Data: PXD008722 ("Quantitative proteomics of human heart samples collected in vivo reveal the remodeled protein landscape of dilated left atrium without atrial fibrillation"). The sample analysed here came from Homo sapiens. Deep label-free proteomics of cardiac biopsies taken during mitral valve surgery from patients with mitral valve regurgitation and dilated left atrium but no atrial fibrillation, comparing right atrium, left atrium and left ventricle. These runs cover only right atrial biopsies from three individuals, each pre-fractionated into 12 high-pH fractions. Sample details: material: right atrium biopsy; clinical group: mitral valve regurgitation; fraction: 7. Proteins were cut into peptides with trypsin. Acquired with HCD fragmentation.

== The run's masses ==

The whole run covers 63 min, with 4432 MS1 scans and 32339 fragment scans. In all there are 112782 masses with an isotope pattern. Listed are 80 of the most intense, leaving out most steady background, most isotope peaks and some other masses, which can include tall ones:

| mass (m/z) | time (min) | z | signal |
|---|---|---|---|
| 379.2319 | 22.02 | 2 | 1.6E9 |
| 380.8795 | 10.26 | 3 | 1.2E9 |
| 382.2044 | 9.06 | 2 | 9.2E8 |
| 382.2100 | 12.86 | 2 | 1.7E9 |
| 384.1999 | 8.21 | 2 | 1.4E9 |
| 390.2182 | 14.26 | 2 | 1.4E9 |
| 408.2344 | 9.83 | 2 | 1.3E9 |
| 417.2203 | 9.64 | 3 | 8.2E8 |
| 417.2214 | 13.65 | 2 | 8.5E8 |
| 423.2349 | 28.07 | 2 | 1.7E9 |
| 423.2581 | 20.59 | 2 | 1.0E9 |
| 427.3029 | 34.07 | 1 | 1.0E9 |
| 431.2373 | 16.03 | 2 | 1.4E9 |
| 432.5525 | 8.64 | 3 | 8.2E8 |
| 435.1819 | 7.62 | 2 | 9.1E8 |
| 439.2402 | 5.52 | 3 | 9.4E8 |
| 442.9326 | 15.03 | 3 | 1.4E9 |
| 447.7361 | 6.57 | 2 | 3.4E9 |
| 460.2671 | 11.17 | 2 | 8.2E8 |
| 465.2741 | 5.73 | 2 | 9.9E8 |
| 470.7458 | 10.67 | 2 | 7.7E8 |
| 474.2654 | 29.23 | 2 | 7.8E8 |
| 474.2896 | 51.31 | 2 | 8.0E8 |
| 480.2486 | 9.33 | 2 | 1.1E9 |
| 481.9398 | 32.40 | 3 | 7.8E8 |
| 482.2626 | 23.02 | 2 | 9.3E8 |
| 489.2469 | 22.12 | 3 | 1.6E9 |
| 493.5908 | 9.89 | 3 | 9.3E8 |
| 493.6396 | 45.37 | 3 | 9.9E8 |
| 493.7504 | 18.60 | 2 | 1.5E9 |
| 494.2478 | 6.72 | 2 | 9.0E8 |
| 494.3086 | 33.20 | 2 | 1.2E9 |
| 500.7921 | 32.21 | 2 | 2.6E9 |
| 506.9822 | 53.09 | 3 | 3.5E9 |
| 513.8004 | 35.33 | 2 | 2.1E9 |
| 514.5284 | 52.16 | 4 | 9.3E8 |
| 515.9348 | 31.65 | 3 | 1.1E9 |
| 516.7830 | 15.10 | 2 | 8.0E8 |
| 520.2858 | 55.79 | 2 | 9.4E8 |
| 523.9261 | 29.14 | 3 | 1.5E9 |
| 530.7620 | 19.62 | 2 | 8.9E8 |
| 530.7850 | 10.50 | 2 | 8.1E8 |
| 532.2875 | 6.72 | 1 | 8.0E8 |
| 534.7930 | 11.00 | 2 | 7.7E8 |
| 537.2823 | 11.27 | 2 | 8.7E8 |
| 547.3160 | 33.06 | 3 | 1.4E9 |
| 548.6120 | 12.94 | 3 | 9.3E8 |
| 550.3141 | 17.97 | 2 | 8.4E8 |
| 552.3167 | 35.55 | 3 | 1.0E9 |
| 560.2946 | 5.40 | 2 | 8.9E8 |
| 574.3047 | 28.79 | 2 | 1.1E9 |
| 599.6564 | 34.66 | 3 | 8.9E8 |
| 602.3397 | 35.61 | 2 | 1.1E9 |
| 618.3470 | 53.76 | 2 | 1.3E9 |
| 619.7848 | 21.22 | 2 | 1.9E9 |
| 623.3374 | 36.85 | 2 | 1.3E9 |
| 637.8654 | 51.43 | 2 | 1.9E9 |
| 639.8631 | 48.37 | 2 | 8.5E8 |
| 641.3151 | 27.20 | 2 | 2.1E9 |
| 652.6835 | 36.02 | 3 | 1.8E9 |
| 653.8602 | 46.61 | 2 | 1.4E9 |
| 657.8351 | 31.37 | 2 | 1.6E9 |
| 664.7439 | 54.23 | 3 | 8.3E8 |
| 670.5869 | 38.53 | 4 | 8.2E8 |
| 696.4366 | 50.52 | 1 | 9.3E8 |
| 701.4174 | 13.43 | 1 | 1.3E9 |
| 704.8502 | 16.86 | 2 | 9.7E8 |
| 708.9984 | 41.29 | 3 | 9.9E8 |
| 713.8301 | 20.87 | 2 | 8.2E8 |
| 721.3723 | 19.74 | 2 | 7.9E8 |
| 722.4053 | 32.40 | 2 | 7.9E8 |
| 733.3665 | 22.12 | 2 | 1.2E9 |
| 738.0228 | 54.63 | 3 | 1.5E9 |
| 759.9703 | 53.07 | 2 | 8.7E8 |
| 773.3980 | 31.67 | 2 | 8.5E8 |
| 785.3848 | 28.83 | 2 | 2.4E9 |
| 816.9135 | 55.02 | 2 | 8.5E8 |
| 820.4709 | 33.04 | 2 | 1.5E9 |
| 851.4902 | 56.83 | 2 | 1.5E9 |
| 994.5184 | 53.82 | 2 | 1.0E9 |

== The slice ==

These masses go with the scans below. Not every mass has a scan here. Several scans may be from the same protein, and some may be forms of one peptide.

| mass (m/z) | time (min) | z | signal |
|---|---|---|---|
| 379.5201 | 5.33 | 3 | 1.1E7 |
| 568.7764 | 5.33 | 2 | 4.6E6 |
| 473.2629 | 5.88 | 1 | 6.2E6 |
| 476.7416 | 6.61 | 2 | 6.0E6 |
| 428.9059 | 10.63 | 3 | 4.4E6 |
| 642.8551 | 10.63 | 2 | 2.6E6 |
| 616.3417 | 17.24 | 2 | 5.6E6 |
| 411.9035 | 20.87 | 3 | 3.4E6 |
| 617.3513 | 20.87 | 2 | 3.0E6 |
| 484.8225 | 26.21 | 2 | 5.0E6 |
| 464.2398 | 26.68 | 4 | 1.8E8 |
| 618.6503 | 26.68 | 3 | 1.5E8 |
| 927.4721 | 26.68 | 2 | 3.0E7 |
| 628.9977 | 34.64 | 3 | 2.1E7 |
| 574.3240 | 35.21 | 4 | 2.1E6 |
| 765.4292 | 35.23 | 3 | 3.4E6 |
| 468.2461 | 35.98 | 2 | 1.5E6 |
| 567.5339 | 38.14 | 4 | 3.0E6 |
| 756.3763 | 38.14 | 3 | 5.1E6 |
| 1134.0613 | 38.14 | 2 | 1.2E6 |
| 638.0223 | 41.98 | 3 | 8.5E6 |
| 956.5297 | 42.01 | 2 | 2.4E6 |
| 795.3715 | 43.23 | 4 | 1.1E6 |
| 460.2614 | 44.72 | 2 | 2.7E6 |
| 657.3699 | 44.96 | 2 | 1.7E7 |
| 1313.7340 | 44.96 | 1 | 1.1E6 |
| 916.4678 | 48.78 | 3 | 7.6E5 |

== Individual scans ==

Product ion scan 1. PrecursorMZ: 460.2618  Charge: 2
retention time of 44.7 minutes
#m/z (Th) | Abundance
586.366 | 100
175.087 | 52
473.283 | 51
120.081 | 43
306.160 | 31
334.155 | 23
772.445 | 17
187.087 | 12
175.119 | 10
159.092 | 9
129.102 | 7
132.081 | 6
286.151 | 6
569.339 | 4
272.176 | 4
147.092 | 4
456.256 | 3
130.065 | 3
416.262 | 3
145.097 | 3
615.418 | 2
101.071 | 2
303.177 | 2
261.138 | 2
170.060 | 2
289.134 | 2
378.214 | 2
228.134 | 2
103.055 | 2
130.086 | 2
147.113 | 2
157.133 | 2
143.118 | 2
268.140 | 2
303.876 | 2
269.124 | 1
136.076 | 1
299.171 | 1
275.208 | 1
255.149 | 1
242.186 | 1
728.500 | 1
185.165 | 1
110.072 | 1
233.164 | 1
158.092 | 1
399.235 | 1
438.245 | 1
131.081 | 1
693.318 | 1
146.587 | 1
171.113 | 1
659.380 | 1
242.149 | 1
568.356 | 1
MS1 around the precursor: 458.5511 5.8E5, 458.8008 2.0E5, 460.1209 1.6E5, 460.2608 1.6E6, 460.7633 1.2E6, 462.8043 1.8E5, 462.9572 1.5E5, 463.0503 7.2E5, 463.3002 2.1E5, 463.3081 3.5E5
Candidate: FWIGLQR (prob. 99%)
Source protein: Complement component C1q receptor (CD93, Q9NPY3)
Fragment matches:
175.119 y1
303.177 y2
416.262 y3
473.283 y4
586.366 y5
772.445 y6
334.155 b2
158.092 y1-NH3
286.151 y2-NH3
399.235 y3-NH3
456.256 y4-NH3
569.339 y5-NH3
378.214 y6-NH3^2
306.160 a2
143.118 int(IG-CO)
171.113 int(IG)
242.149 int(LQ)
299.171 int(GLQ)
101.071 imm. Q
120.081 imm. F
159.092 imm. W

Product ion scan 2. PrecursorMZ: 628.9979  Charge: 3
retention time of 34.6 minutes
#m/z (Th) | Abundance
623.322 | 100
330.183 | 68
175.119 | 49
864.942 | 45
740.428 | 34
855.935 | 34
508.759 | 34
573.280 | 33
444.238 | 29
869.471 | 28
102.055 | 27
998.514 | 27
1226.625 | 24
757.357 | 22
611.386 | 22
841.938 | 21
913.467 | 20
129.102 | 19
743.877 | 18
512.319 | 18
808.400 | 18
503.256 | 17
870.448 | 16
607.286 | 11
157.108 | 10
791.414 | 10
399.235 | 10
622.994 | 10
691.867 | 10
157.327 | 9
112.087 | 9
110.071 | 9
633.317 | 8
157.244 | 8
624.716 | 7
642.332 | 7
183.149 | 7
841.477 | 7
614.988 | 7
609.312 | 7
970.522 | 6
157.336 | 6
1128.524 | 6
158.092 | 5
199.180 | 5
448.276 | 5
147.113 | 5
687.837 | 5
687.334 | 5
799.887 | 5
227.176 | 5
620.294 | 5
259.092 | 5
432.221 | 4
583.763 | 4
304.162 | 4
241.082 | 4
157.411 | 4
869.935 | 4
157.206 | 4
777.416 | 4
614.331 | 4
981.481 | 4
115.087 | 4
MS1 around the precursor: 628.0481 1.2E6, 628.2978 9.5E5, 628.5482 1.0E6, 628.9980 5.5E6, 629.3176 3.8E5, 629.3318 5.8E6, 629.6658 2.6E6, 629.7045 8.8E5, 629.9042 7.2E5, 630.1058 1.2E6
Candidate: not identified

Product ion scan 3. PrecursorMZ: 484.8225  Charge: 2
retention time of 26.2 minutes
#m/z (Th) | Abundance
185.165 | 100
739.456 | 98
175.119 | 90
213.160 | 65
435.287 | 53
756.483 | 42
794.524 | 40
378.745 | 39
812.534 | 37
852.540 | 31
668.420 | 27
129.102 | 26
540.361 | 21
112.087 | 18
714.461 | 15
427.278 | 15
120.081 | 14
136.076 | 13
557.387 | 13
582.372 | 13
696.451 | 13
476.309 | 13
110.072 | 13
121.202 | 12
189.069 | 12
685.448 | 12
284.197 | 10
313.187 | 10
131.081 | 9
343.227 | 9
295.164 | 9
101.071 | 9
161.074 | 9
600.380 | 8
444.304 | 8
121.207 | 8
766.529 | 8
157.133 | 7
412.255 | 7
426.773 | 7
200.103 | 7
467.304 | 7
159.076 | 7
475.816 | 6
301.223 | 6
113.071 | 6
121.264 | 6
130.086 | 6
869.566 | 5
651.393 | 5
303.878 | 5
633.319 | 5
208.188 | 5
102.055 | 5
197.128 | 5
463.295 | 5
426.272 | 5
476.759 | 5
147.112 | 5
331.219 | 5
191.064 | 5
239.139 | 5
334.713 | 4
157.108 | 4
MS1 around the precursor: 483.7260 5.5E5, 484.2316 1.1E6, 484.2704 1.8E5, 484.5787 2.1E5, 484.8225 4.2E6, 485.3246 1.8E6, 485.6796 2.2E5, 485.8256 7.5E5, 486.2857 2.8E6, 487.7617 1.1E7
Candidate: VLAQLLRR (prob. 99%)
Source protein: Complement component C1q receptor (CD93, Q9NPY3)
Fragment matches:
175.119 y1
331.219 y2
444.304 y3
557.387 y4
685.448 y5
343.227 y5^2
756.483 y6
378.745 y6^2
869.566 y7
435.287 y7^2
213.160 b2
284.197 b3
412.255 b4
794.524 b7
157.108 y1-H2O
427.278 y3-NH3
540.361 y4-NH3
668.420 y5-NH3
334.713 y5-NH3^2
739.456 y6-NH3
852.540 y7-NH3
426.773 y7-NH3^2
185.165 a2
766.529 a7
475.816 p-H2O^2
476.309 p-NH3^2
200.103 int(AQ)
313.187 int(LAQ)
426.272 int(LAQL)
101.071 imm. Q
112.087 imm. R-NH3

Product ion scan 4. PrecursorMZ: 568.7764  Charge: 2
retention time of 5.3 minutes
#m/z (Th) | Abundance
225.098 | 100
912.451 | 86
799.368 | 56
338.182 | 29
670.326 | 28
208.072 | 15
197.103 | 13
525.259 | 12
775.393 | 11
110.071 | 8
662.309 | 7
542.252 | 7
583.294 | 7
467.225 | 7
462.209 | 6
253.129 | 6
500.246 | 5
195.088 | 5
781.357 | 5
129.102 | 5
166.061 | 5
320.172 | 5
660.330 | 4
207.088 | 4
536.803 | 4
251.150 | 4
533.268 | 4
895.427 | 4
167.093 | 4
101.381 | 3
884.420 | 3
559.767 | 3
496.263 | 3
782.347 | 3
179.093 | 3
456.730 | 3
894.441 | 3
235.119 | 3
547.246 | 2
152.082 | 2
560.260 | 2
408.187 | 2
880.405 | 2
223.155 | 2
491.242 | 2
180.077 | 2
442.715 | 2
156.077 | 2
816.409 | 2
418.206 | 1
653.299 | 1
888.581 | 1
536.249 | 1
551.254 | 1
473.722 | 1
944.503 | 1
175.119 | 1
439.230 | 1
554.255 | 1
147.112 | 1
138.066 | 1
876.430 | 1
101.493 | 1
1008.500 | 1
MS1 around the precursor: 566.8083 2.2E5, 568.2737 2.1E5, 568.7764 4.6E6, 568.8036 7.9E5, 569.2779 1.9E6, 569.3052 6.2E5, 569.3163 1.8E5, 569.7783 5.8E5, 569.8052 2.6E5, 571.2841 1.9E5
Candidate: SHLESSSRPH (prob. 99%)
Source protein: Uridine-cytidine kinase 1 (UCK1, Q9HA47)
Fragment matches:
156.077 y1
253.129 y2
496.263 y4
583.294 y5
670.326 y6
799.368 y7
912.451 y8
456.730 y8^2
525.259 y9^2
225.098 b2
338.182 b3
467.225 b4
554.255 b5
884.420 b8
442.715 b8^2
491.242 b9^2
138.066 y1-H2O
235.119 y2-H2O
653.299 y6-NH3
781.357 y7-H2O
782.347 y7-NH3
894.441 y8-H2O
895.427 y8-NH3
207.088 b2-H2O
320.172 b3-H2O
536.249 b5-H2O
197.103 a2
439.230 a4
559.767 p-H2O^2
560.260 p-NH3^2
223.155 int(HL-CO)
251.150 int(HL)
418.206 int(SSSR)
110.071 imm. H

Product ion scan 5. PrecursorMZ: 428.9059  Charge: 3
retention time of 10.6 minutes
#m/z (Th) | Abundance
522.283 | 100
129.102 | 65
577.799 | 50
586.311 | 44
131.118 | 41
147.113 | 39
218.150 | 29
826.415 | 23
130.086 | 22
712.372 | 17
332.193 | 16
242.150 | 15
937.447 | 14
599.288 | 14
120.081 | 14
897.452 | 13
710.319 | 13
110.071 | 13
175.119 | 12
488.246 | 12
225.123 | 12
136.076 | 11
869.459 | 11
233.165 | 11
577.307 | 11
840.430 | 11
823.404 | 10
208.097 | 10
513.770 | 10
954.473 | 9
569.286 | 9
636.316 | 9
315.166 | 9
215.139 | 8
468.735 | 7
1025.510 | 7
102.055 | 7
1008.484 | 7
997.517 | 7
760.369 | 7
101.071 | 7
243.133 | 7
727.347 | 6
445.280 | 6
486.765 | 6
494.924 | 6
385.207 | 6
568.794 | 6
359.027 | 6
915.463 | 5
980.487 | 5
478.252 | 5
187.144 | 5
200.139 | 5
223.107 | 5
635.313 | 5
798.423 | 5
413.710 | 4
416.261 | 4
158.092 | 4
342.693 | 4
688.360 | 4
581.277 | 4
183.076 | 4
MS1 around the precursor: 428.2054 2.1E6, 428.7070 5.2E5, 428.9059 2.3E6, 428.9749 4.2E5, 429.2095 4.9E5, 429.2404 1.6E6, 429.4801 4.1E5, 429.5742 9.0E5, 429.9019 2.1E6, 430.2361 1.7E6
Candidate: LQAQRNELNAK (prob. 99%)
Source protein: 26S proteasome regulatory subunit 8 (PSMC5, P62195)
Fragment matches:
147.113 y1
218.150 y2
332.193 y3
445.280 y4
688.360 y6
486.765 y8^2
522.283 y9^2
586.311 y10^2
242.150 b2
840.430 b7
129.102 y1-H2O
130.086 y1-NH3
200.139 y2-H2O
315.166 y3-NH3
478.252 y8-NH3^2
513.770 y9-NH3^2
577.307 y10-H2O^2
577.799 y10-NH3^2
225.123 b2-NH3
823.404 b7-NH3
215.139 int(EL-CO)
243.133 int(EL)
101.071 imm. Q
102.055 imm. E

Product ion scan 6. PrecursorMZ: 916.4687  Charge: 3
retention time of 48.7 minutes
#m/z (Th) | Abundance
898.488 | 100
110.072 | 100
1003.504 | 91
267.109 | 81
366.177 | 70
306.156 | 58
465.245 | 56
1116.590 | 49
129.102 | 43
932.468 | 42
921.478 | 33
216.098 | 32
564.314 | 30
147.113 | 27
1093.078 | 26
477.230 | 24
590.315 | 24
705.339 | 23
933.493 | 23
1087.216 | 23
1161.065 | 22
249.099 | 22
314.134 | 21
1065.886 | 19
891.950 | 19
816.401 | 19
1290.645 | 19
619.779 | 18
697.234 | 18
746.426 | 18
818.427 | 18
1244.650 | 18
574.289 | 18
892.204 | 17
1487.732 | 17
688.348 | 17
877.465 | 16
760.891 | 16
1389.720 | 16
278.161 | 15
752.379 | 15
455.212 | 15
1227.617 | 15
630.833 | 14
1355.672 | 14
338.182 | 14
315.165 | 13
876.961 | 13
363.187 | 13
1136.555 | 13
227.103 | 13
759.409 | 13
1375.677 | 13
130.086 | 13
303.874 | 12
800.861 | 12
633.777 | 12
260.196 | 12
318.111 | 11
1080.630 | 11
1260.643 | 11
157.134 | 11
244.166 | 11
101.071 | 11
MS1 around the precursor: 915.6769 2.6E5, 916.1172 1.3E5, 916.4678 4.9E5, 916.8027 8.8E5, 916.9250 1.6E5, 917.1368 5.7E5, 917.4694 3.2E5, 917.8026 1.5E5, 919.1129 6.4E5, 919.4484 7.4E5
Candidate: [Acetyl]-SHVVVKNDPELDQQLANLDLNSEK (prob. 99%)
Source protein: ATP-dependent RNA helicase DDX3Y (DDX3Y, O15523)
Fragment matches:
147.113 y1
363.187 y3
477.230 y4
590.315 y5
705.339 y6
818.427 y7
932.468 y8
1003.504 y9
1116.590 y10
1244.650 y11
1487.732 y13
267.109 b2
366.177 b3
465.245 b4
564.314 b5
921.478 b8
574.289 b10^2
630.833 b11^2
1375.677 b12
688.348 b12^2
752.379 b13^2
816.401 b14^2
129.102 y1-H2O
130.086 y1-NH3
1227.617 y11-NH3
1355.672 y12-NH3
249.099 b2-H2O
338.182 a3
227.103 int(PE)
315.165 int(LNS)
455.212 int(DPEL)
101.071 imm. Q
110.072 imm. H

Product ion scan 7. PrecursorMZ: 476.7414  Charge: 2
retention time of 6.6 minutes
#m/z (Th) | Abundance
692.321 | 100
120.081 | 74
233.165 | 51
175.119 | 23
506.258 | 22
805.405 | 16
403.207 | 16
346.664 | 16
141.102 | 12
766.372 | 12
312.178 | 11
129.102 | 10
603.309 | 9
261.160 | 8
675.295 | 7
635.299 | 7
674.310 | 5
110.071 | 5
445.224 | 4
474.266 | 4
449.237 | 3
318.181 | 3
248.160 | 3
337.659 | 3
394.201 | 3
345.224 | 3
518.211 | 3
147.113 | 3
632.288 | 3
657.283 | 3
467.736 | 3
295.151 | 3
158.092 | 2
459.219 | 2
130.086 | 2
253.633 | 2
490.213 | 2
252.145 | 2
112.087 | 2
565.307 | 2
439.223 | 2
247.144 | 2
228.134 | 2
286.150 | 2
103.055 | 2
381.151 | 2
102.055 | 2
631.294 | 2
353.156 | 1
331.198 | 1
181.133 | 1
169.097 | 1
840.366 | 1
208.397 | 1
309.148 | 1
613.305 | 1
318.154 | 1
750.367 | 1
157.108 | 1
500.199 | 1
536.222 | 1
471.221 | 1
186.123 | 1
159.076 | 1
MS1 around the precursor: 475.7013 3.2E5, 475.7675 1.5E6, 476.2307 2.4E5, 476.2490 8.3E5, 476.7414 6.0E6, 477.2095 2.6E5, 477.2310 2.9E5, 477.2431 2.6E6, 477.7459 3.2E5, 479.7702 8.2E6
Candidate: FLGEGHHR (prob. 99%)
Source protein: Secretogranin-1 (CHGB, P05060)
Fragment matches:
175.119 y1
312.178 y2
449.237 y3
506.258 y4
253.633 y4^2
635.299 y5
318.154 y5^2
692.321 y6
346.664 y6^2
805.405 y7
403.207 y7^2
261.160 b2
318.181 b3
157.108 y1-H2O
158.092 y1-NH3
295.151 y2-NH3
309.148 y5-H2O^2
674.310 y6-H2O
675.295 y6-NH3
337.659 y6-H2O^2
394.201 y7-H2O^2
233.165 a2
467.736 p-H2O^2
381.151 int(GEGH)
102.055 imm. E
110.071 imm. H
112.087 imm. R-NH3
120.081 imm. F

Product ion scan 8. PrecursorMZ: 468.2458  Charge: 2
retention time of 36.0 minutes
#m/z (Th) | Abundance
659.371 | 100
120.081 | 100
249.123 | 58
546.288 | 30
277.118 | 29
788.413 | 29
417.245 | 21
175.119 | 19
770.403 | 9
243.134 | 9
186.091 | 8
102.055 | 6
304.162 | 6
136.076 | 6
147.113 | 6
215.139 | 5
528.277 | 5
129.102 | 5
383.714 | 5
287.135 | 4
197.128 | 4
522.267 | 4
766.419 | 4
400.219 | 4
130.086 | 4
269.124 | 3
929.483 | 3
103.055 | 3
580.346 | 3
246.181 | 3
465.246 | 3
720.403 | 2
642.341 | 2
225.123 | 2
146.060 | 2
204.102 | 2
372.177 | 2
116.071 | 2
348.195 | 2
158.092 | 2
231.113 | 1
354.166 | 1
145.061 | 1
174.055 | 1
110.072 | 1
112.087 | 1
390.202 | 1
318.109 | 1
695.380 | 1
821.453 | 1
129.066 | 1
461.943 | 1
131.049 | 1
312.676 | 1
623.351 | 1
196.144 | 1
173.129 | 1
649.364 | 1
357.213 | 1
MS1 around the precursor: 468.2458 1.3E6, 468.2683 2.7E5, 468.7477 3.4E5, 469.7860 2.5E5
Candidate: FELEIER (prob. 50%); else FEIEIER (prob. 50%)
Source protein: Unconventional myosin-XVIIIb (MYO18B, Q8IUG5) (or a close relative)
Fragment matches, taking the likeliest candidate:
175.119 y1
304.162 y2
417.245 y3
546.288 y4
659.371 y5
788.413 y6
277.118 b2
390.202 b3
158.092 y1-NH3
287.135 y2-NH3
400.219 y3-NH3
528.277 y4-H2O
642.341 y5-NH3
770.403 y6-H2O
249.123 a2
215.139 int(EL-CO)
225.123 int(EL-H2O)
243.134 int(EL)
354.166 int(ELE-H2O)
372.177 int(ELE)
102.055 imm. E
112.087 imm. R-NH3
120.081 imm. F

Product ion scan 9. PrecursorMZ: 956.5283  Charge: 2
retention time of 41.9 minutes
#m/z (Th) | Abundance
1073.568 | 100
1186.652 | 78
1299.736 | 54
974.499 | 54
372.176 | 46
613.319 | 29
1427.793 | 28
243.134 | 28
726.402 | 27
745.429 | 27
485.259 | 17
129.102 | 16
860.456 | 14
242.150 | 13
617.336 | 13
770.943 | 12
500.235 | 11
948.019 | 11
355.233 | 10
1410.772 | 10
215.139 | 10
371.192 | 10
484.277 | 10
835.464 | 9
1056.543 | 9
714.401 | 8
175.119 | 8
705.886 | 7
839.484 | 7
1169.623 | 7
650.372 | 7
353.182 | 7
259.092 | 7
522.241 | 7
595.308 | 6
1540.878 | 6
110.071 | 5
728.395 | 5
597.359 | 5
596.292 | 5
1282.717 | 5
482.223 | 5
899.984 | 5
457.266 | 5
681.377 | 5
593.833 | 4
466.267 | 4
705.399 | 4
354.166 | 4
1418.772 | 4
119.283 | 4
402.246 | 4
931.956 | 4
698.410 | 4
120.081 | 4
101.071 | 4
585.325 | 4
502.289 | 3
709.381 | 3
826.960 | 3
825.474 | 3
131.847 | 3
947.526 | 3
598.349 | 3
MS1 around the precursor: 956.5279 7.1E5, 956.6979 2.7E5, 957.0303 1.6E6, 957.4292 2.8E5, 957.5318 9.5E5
Candidate: IEELQLIVNDKSQNLR (prob. 99%)
Source protein: 26S proteasome regulatory subunit 8 (PSMC5, P62195)
Fragment matches:
175.119 y1
402.246 y3
617.336 y5
745.429 y6
860.456 y7
974.499 y8
1073.568 y9
1186.652 y10
593.833 y10^2
1299.736 y11
650.372 y11^2
1427.793 y12
714.401 y12^2
1540.878 y13
770.943 y13^2
835.464 y14^2
899.984 y15^2
243.134 b2
372.176 b3
485.259 b4
613.319 b5
726.402 b6
839.484 b7
1056.543 y9-NH3
1169.623 y10-NH3
1282.717 y11-NH3
1410.772 y12-NH3
705.399 y12-H2O^2
705.886 y12-NH3^2
354.166 b3-H2O
595.308 b5-H2O
596.292 b5-NH3
709.381 b6-NH3
215.139 a2
457.266 a4
585.325 a5
698.410 a6
947.526 p-H2O^2
948.019 p-NH3^2
242.150 int(LQ)
259.092 int(EE)
353.182 int(ELQ-H2O)
355.233 int(LQL)
371.192 int(ELQ)
484.277 int(ELQL)
500.235 int(EELQ)
101.071 imm. Q

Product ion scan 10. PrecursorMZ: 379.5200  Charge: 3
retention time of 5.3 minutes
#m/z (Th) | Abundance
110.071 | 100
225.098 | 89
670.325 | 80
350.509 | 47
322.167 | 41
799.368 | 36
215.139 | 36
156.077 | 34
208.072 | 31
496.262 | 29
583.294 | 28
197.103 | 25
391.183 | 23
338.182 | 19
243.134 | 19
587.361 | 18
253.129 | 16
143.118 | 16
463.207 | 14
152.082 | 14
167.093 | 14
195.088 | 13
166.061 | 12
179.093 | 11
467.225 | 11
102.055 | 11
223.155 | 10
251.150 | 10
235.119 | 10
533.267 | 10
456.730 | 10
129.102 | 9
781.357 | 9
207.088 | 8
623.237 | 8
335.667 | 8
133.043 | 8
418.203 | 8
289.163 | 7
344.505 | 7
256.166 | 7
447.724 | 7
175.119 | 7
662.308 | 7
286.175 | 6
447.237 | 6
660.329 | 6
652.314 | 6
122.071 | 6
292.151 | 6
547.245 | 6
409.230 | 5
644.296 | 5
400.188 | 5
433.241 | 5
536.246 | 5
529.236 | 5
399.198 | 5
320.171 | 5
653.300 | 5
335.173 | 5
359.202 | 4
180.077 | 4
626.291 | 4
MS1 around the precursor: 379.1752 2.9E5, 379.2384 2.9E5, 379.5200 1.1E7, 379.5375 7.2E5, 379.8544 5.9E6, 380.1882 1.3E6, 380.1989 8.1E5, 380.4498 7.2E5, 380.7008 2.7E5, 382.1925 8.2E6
Same neutral mass as scan 4, at another charge and at about the same time. The peaks in common include that scan's b4, y1, y2, y4, y5, y6, y7 and y8^2.
Candidate: SHLESSSRPH (prob. 99%)
Source protein: Uridine-cytidine kinase 1 (UCK1, Q9HA47)
Fragment matches:
156.077 y1
253.129 y2
409.230 y3
496.262 y4
583.294 y5
292.151 y5^2
670.325 y6
335.667 y6^2
799.368 y7
400.188 y7^2
456.730 y8^2
350.509 y9^3
225.098 b2
338.182 b3
467.225 b4
235.119 y2-H2O
652.314 y6-H2O
653.300 y6-NH3
781.357 y7-H2O
391.183 y7-H2O^2
447.724 y8-H2O^2
207.088 b2-H2O
320.171 b3-H2O
536.246 b5-H2O
197.103 a2
215.139 int(LE-CO)
223.155 int(HL-CO)
243.134 int(LE)
251.150 int(HL)
418.203 int(SSSR)
102.055 imm. E
110.071 imm. H

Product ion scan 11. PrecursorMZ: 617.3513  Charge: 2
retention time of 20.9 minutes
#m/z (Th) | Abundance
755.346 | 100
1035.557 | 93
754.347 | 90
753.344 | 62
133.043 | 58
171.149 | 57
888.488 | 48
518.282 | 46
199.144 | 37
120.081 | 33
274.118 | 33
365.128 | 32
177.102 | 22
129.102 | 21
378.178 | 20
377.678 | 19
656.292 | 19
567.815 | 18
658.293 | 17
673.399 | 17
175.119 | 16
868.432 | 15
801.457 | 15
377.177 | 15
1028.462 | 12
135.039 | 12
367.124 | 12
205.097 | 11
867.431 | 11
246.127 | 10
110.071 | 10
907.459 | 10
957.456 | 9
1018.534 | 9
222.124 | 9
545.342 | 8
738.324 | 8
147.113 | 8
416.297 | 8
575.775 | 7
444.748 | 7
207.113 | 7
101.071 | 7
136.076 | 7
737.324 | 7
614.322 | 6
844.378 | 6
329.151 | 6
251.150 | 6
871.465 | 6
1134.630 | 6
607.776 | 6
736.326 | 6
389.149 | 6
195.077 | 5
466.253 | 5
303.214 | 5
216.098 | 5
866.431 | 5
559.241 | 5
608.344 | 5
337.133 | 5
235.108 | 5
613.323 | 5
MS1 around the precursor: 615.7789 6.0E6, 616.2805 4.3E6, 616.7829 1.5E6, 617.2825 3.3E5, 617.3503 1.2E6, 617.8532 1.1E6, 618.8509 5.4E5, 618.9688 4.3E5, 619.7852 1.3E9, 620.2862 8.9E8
Candidate: VVFSQQELRK (prob. 99%)
Source protein: Isoform 2 of Methionine-R-sulfoxide reductase B3 (MSRB3, Q8IXL7-2) (or a close relative)
Fragment matches:
147.113 y1
303.214 y2
416.297 y3
545.342 y4
673.399 y5
801.457 y6
888.488 y7
444.748 y7^2
1035.557 y8
518.282 y8^2
1134.630 y9
567.815 y9^2
199.144 b2
129.102 y1-H2O
871.465 y7-NH3
1018.534 y8-NH3
171.149 a2
608.344 p-H2O^2
101.071 imm. Q
120.081 imm. F
Probable second peptide in the scan: GFC[Carbamidomethyl]LPPHC[Carbamidomethyl]SR/2 at m/z 615.78, with y1 175.119, b2 205.097, b3 365.128, y4 559.241, y5 656.292, y6 753.344, y7 866.431

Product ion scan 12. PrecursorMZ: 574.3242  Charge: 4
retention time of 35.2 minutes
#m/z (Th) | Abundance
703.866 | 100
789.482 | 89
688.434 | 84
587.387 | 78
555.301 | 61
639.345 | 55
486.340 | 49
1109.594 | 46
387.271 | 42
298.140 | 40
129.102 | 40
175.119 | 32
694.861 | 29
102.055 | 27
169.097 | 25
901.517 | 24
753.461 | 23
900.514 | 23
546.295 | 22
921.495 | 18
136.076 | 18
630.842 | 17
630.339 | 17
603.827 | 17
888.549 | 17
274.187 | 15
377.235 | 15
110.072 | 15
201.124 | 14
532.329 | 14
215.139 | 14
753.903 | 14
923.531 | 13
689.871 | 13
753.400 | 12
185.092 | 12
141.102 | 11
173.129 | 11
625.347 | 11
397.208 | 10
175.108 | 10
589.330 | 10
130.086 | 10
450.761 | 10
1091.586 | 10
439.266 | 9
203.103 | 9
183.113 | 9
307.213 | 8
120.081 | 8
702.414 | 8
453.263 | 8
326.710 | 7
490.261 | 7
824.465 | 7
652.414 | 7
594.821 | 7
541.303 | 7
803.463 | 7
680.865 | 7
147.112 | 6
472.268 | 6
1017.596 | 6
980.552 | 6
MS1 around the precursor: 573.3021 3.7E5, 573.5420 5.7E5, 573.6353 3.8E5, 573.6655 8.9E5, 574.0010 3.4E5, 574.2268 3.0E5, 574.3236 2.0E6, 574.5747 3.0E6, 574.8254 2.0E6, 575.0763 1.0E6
Candidate: ELKREPAVGEPAEVTTTVLVR (prob. 99%)
Source protein: Intercellular adhesion molecule 1 (ICAM1, P05362)
Fragment matches:
175.119 y1
274.187 y2
387.271 y3
486.340 y4
587.387 y5
688.434 y6
789.482 y7
888.549 y8
1017.596 y9
824.465 b7
923.531 b8
980.552 b9
1109.594 b10
555.301 b10^2
603.827 b11^2
639.345 b12^2
703.866 b13^2
753.400 b14^2
453.263 b8-H2O^2
1091.586 b10-H2O
546.295 b10-H2O^2
594.821 b11-H2O^2
630.339 b12-H2O^2
694.861 b13-H2O^2
102.055 a1
215.139 a2
141.102 int(PA-CO)
169.097 int(PA)
173.129 int(VT-CO)
175.108 int(TT-CO)
183.113 int(VT-H2O)
185.092 int(TT-H2O)
201.124 int(VT)
203.103 int(TT)
298.140 int(EPA)
397.208 int(EPAV)
630.842 b12-H2O^2 M+1
753.903 b14^2 M+1

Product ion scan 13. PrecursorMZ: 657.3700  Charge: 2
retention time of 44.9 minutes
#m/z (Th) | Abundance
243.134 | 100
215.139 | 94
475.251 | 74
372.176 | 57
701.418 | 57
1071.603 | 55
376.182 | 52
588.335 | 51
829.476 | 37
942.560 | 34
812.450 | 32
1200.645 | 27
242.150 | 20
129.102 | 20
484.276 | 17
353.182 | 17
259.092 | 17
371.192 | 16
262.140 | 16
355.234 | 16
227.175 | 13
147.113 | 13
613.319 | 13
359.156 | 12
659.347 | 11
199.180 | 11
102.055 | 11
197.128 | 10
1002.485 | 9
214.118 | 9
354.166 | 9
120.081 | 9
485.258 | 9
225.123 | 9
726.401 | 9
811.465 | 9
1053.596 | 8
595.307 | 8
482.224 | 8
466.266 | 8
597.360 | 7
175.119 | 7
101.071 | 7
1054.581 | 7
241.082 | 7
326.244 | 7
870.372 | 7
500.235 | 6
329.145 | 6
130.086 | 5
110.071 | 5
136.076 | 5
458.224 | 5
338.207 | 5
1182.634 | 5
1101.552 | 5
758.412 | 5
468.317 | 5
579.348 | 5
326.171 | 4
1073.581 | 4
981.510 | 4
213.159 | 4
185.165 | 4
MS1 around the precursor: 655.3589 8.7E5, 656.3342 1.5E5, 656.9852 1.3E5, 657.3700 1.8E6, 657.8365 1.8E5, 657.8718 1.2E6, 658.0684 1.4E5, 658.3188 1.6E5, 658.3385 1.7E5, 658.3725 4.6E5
Compared with scan 9, this peptide measures about 598.32 Da lighter. Recurring here: that scan's b2, b3, b4, b5 and b6. Moved by the same mass: scan 9's y6 to 147.113 (y1 here), y7 to 262.140 (y2 here), y8 to 376.182 (y3 here), y9 to 475.251 (y4 here), y10 to 588.335 (y5 here).
Candidate: IEELQLIVNDK (prob. 99%)
Source protein: 26S proteasome regulatory subunit 8 (PSMC5, P62195)
Fragment matches:
147.113 y1
262.140 y2
376.182 y3
475.251 y4
588.335 y5
701.418 y6
829.476 y7
942.560 y8
1071.603 y9
1200.645 y10
243.134 b2
372.176 b3
485.258 b4
613.319 b5
726.401 b6
129.102 y1-H2O
130.086 y1-NH3
359.156 y3-NH3
458.224 y4-NH3
811.465 y7-H2O
812.450 y7-NH3
1053.596 y9-H2O
1054.581 y9-NH3
1182.634 y10-H2O
225.123 b2-H2O
354.166 b3-H2O
595.307 b5-H2O
215.139 a2
185.165 int(IV-CO)
199.180 int(LI-CO)
213.159 int(IV)
214.118 int(VN)
227.175 int(LI)
241.082 int(EE-H2O)
242.150 int(LQ)
259.092 int(EE)
326.244 int(LIV)
329.145 int(VND)
353.182 int(ELQ-H2O)
355.234 int(LQL)
371.192 int(ELQ)
468.317 int(LQLI)
484.276 int(ELQL)
500.235 int(EELQ)
101.071 imm. Q
102.055 imm. E

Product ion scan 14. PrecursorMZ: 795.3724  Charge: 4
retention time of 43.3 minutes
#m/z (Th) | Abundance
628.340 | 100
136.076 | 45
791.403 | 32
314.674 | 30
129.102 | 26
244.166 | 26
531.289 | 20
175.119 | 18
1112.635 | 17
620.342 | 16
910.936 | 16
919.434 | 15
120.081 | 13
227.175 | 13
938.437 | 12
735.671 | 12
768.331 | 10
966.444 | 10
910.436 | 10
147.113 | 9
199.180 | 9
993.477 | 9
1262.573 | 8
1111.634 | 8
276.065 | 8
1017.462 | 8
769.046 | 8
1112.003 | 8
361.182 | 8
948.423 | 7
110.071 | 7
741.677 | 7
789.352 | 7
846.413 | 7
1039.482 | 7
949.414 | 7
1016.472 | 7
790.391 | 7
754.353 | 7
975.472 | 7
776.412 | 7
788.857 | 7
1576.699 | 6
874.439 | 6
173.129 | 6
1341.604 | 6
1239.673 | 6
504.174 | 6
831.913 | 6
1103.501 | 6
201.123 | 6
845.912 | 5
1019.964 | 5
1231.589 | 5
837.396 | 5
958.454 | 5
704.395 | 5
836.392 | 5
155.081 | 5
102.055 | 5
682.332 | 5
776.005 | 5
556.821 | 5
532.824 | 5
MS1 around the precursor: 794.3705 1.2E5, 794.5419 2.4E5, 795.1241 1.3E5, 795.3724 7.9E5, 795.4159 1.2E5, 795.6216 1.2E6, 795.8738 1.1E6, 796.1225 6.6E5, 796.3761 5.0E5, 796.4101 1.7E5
Candidate: C[Carbamidomethyl]DIDIRKDLYANNVM[Oxidation]SGGTTM[Oxidation]YPGIADR (prob. 99%)
Source protein: Actin, alpha skeletal muscle (ACTA1, P68133)
Fragment matches:
175.119 y1
361.182 y3
531.289 y5
628.340 y6
314.674 y6^2
791.403 y7
938.437 y8
1039.482 y9
1341.604 y13
276.065 b2
504.174 b4
1016.472 b8
682.332 b11^2
845.912 b14^2
919.434 b15^2
1019.964 b18^2
874.439 y8-CH4SO
837.396 b14-NH3^2
910.436 b15-H2O^2
1112.003 b20-H2O^2
155.081 int(PG)
136.076 imm. Y
846.413 b14^2 M+1
910.936 b15-H2O^2 M+1

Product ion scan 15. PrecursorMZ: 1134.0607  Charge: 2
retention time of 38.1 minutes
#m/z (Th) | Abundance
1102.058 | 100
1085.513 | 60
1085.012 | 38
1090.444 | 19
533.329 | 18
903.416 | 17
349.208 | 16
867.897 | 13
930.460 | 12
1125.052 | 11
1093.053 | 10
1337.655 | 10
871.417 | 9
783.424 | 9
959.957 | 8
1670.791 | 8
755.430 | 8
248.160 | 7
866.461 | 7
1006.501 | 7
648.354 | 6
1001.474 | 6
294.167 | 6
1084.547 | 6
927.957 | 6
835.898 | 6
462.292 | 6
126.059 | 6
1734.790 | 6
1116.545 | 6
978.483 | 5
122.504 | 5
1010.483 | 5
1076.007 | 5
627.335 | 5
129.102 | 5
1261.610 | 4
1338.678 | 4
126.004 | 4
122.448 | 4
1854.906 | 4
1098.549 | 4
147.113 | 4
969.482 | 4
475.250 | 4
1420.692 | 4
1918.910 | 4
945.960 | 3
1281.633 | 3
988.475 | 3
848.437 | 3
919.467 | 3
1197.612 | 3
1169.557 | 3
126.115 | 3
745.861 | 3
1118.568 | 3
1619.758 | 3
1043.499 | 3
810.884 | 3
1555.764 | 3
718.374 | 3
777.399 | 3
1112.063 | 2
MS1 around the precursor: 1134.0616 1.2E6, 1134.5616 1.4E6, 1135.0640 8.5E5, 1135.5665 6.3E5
Candidate: HRGYLGVM[Oxidation]PAYSAAEDALTTK (prob. 99%)
Source protein: Ketimine reductase mu-crystallin (CRYM, Q14894)
Fragment matches:
147.113 y1
248.160 y2
349.208 y3
462.292 y4
533.329 y5
648.354 y6
777.399 y7
848.437 y8
919.467 y9
1006.501 y10
1169.557 y11
1337.655 y13
294.167 b2
627.335 b5
783.424 b7
930.460 b8
1098.549 b10
1261.610 b11
745.861 b14^2
1619.758 b15
1734.790 b16
867.897 b16^2
903.416 b17^2
1918.910 b18
959.957 b18^2
1010.483 b19^2
129.102 y1-H2O
1420.692 y14-CH4SO
866.461 b8-CH4SO
1197.612 b11-CH4SO
1555.764 b15-CH4SO
1670.791 b16-CH4SO
1854.906 b18-CH4SO
1001.474 b19-H2O^2
755.430 a7
1102.058 p-CH4SO^2
1125.052 p-H2O^2

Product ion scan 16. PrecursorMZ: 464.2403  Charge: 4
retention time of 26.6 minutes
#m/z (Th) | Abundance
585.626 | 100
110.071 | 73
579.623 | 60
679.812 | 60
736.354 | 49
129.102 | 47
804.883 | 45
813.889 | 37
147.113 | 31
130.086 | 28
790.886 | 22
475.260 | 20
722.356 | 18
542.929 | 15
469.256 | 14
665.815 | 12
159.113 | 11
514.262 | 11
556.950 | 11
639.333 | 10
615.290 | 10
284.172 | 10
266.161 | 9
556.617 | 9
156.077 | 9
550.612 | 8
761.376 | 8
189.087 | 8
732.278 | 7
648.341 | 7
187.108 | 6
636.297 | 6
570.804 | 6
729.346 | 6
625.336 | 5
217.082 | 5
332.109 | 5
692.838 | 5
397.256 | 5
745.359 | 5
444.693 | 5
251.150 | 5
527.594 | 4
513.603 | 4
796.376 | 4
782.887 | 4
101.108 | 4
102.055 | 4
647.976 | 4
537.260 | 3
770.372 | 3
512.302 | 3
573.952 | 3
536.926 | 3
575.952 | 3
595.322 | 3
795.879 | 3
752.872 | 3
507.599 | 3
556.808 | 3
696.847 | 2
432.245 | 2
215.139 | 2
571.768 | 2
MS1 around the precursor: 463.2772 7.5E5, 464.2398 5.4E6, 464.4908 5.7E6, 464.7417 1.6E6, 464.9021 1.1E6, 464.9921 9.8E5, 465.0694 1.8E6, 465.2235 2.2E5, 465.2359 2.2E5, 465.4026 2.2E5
Candidate: VSEDERDRVLEELHK (prob. 99%)
Source protein: Isoform 6 of Tropomyosin alpha-1 chain (TPM1, P09493-6)
Fragment matches:
147.113 y1
284.172 y2
397.256 y3
512.302 y8^2
432.245 y10^3
475.260 y11^3
513.603 y12^3
556.617 y13^3
585.626 y14^3
187.108 b2
729.346 b12^2
129.102 y1-H2O
130.086 y1-NH3
266.161 y2-H2O
159.113 a2
332.109 int(SED)
101.108 imm. K
102.055 imm. E
110.071 imm. H
556.950 y13^3 M+1

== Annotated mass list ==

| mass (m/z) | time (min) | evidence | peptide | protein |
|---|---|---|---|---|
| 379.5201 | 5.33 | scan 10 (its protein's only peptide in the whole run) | SHLESSSRPH | UCK1 (rests on one peptide) |
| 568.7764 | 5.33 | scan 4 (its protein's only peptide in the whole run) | SHLESSSRPH | UCK1 (rests on one peptide) |
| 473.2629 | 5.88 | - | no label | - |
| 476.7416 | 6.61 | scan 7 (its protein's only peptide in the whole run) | FLGEGHHR | CHGB (rests on one peptide) |
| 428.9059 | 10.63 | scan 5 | LQAQRNELNAK | PSMC5 |
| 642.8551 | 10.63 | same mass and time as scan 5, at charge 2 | LQAQRNELNAK | PSMC5 |
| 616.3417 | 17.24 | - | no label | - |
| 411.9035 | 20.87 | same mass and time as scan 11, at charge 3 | VVFSQQELRK | MSRB3 (or a close relative) |
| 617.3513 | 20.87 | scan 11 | VVFSQQELRK | MSRB3 (or a close relative) |
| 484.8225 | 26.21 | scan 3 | VLAQLLRR | CD93 |
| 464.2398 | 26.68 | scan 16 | VSEDERDRVLEELHK | TPM1 |
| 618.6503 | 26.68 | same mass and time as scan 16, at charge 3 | VSEDERDRVLEELHK | TPM1 |
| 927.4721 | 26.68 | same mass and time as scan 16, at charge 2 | VSEDERDRVLEELHK | TPM1 |
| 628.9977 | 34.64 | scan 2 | no label | - |
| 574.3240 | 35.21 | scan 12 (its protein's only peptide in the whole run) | ELKREPAVGEPAEVTTTVLVR | ICAM1 (rests on one peptide) |
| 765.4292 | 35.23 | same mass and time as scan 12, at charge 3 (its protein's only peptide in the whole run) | ELKREPAVGEPAEVTTTVLVR | ICAM1 (rests on one peptide) |
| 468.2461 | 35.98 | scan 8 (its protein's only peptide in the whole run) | FELEIER (I or L uncertain) | MYO18B (or a close relative) (rests on one peptide) |
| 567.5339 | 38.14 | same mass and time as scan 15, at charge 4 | HRGYLGVM[Oxidation]PAYSAAEDALTTK | CRYM |
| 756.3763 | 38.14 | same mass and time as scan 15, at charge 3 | HRGYLGVM[Oxidation]PAYSAAEDALTTK | CRYM |
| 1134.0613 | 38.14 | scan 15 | HRGYLGVM[Oxidation]PAYSAAEDALTTK | CRYM |
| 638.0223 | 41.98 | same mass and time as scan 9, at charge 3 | IEELQLIVNDKSQNLR | PSMC5 |
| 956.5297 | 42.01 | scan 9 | IEELQLIVNDKSQNLR | PSMC5 |
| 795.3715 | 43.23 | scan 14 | C[Carbamidomethyl]DIDIRKDLYANNVM[Oxidation]SGGTTM[Oxidation]YPGIADR | ACTA1 |
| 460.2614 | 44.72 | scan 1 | FWIGLQR | CD93 |
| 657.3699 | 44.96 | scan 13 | IEELQLIVNDK | PSMC5 |
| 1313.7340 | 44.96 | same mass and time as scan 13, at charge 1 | IEELQLIVNDK | PSMC5 |
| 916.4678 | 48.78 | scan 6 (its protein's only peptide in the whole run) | [Acetyl]-SHVVVKNDPELDQQLANLDLNSEK | DDX3Y (rests on one peptide) |

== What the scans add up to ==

- Scans 1 and 3: 2 peptides of Complement component C1q receptor (CD93, Q9NPY3). These scans cover residues 75-82 and 93-99 of its 652 residues.
- Scans 5, 9 and 13: 3 peptides of 26S proteasome regulatory subunit 8 (PSMC5, P62195). These scans cover residues 28-43 and 45-55 of its 406 residues.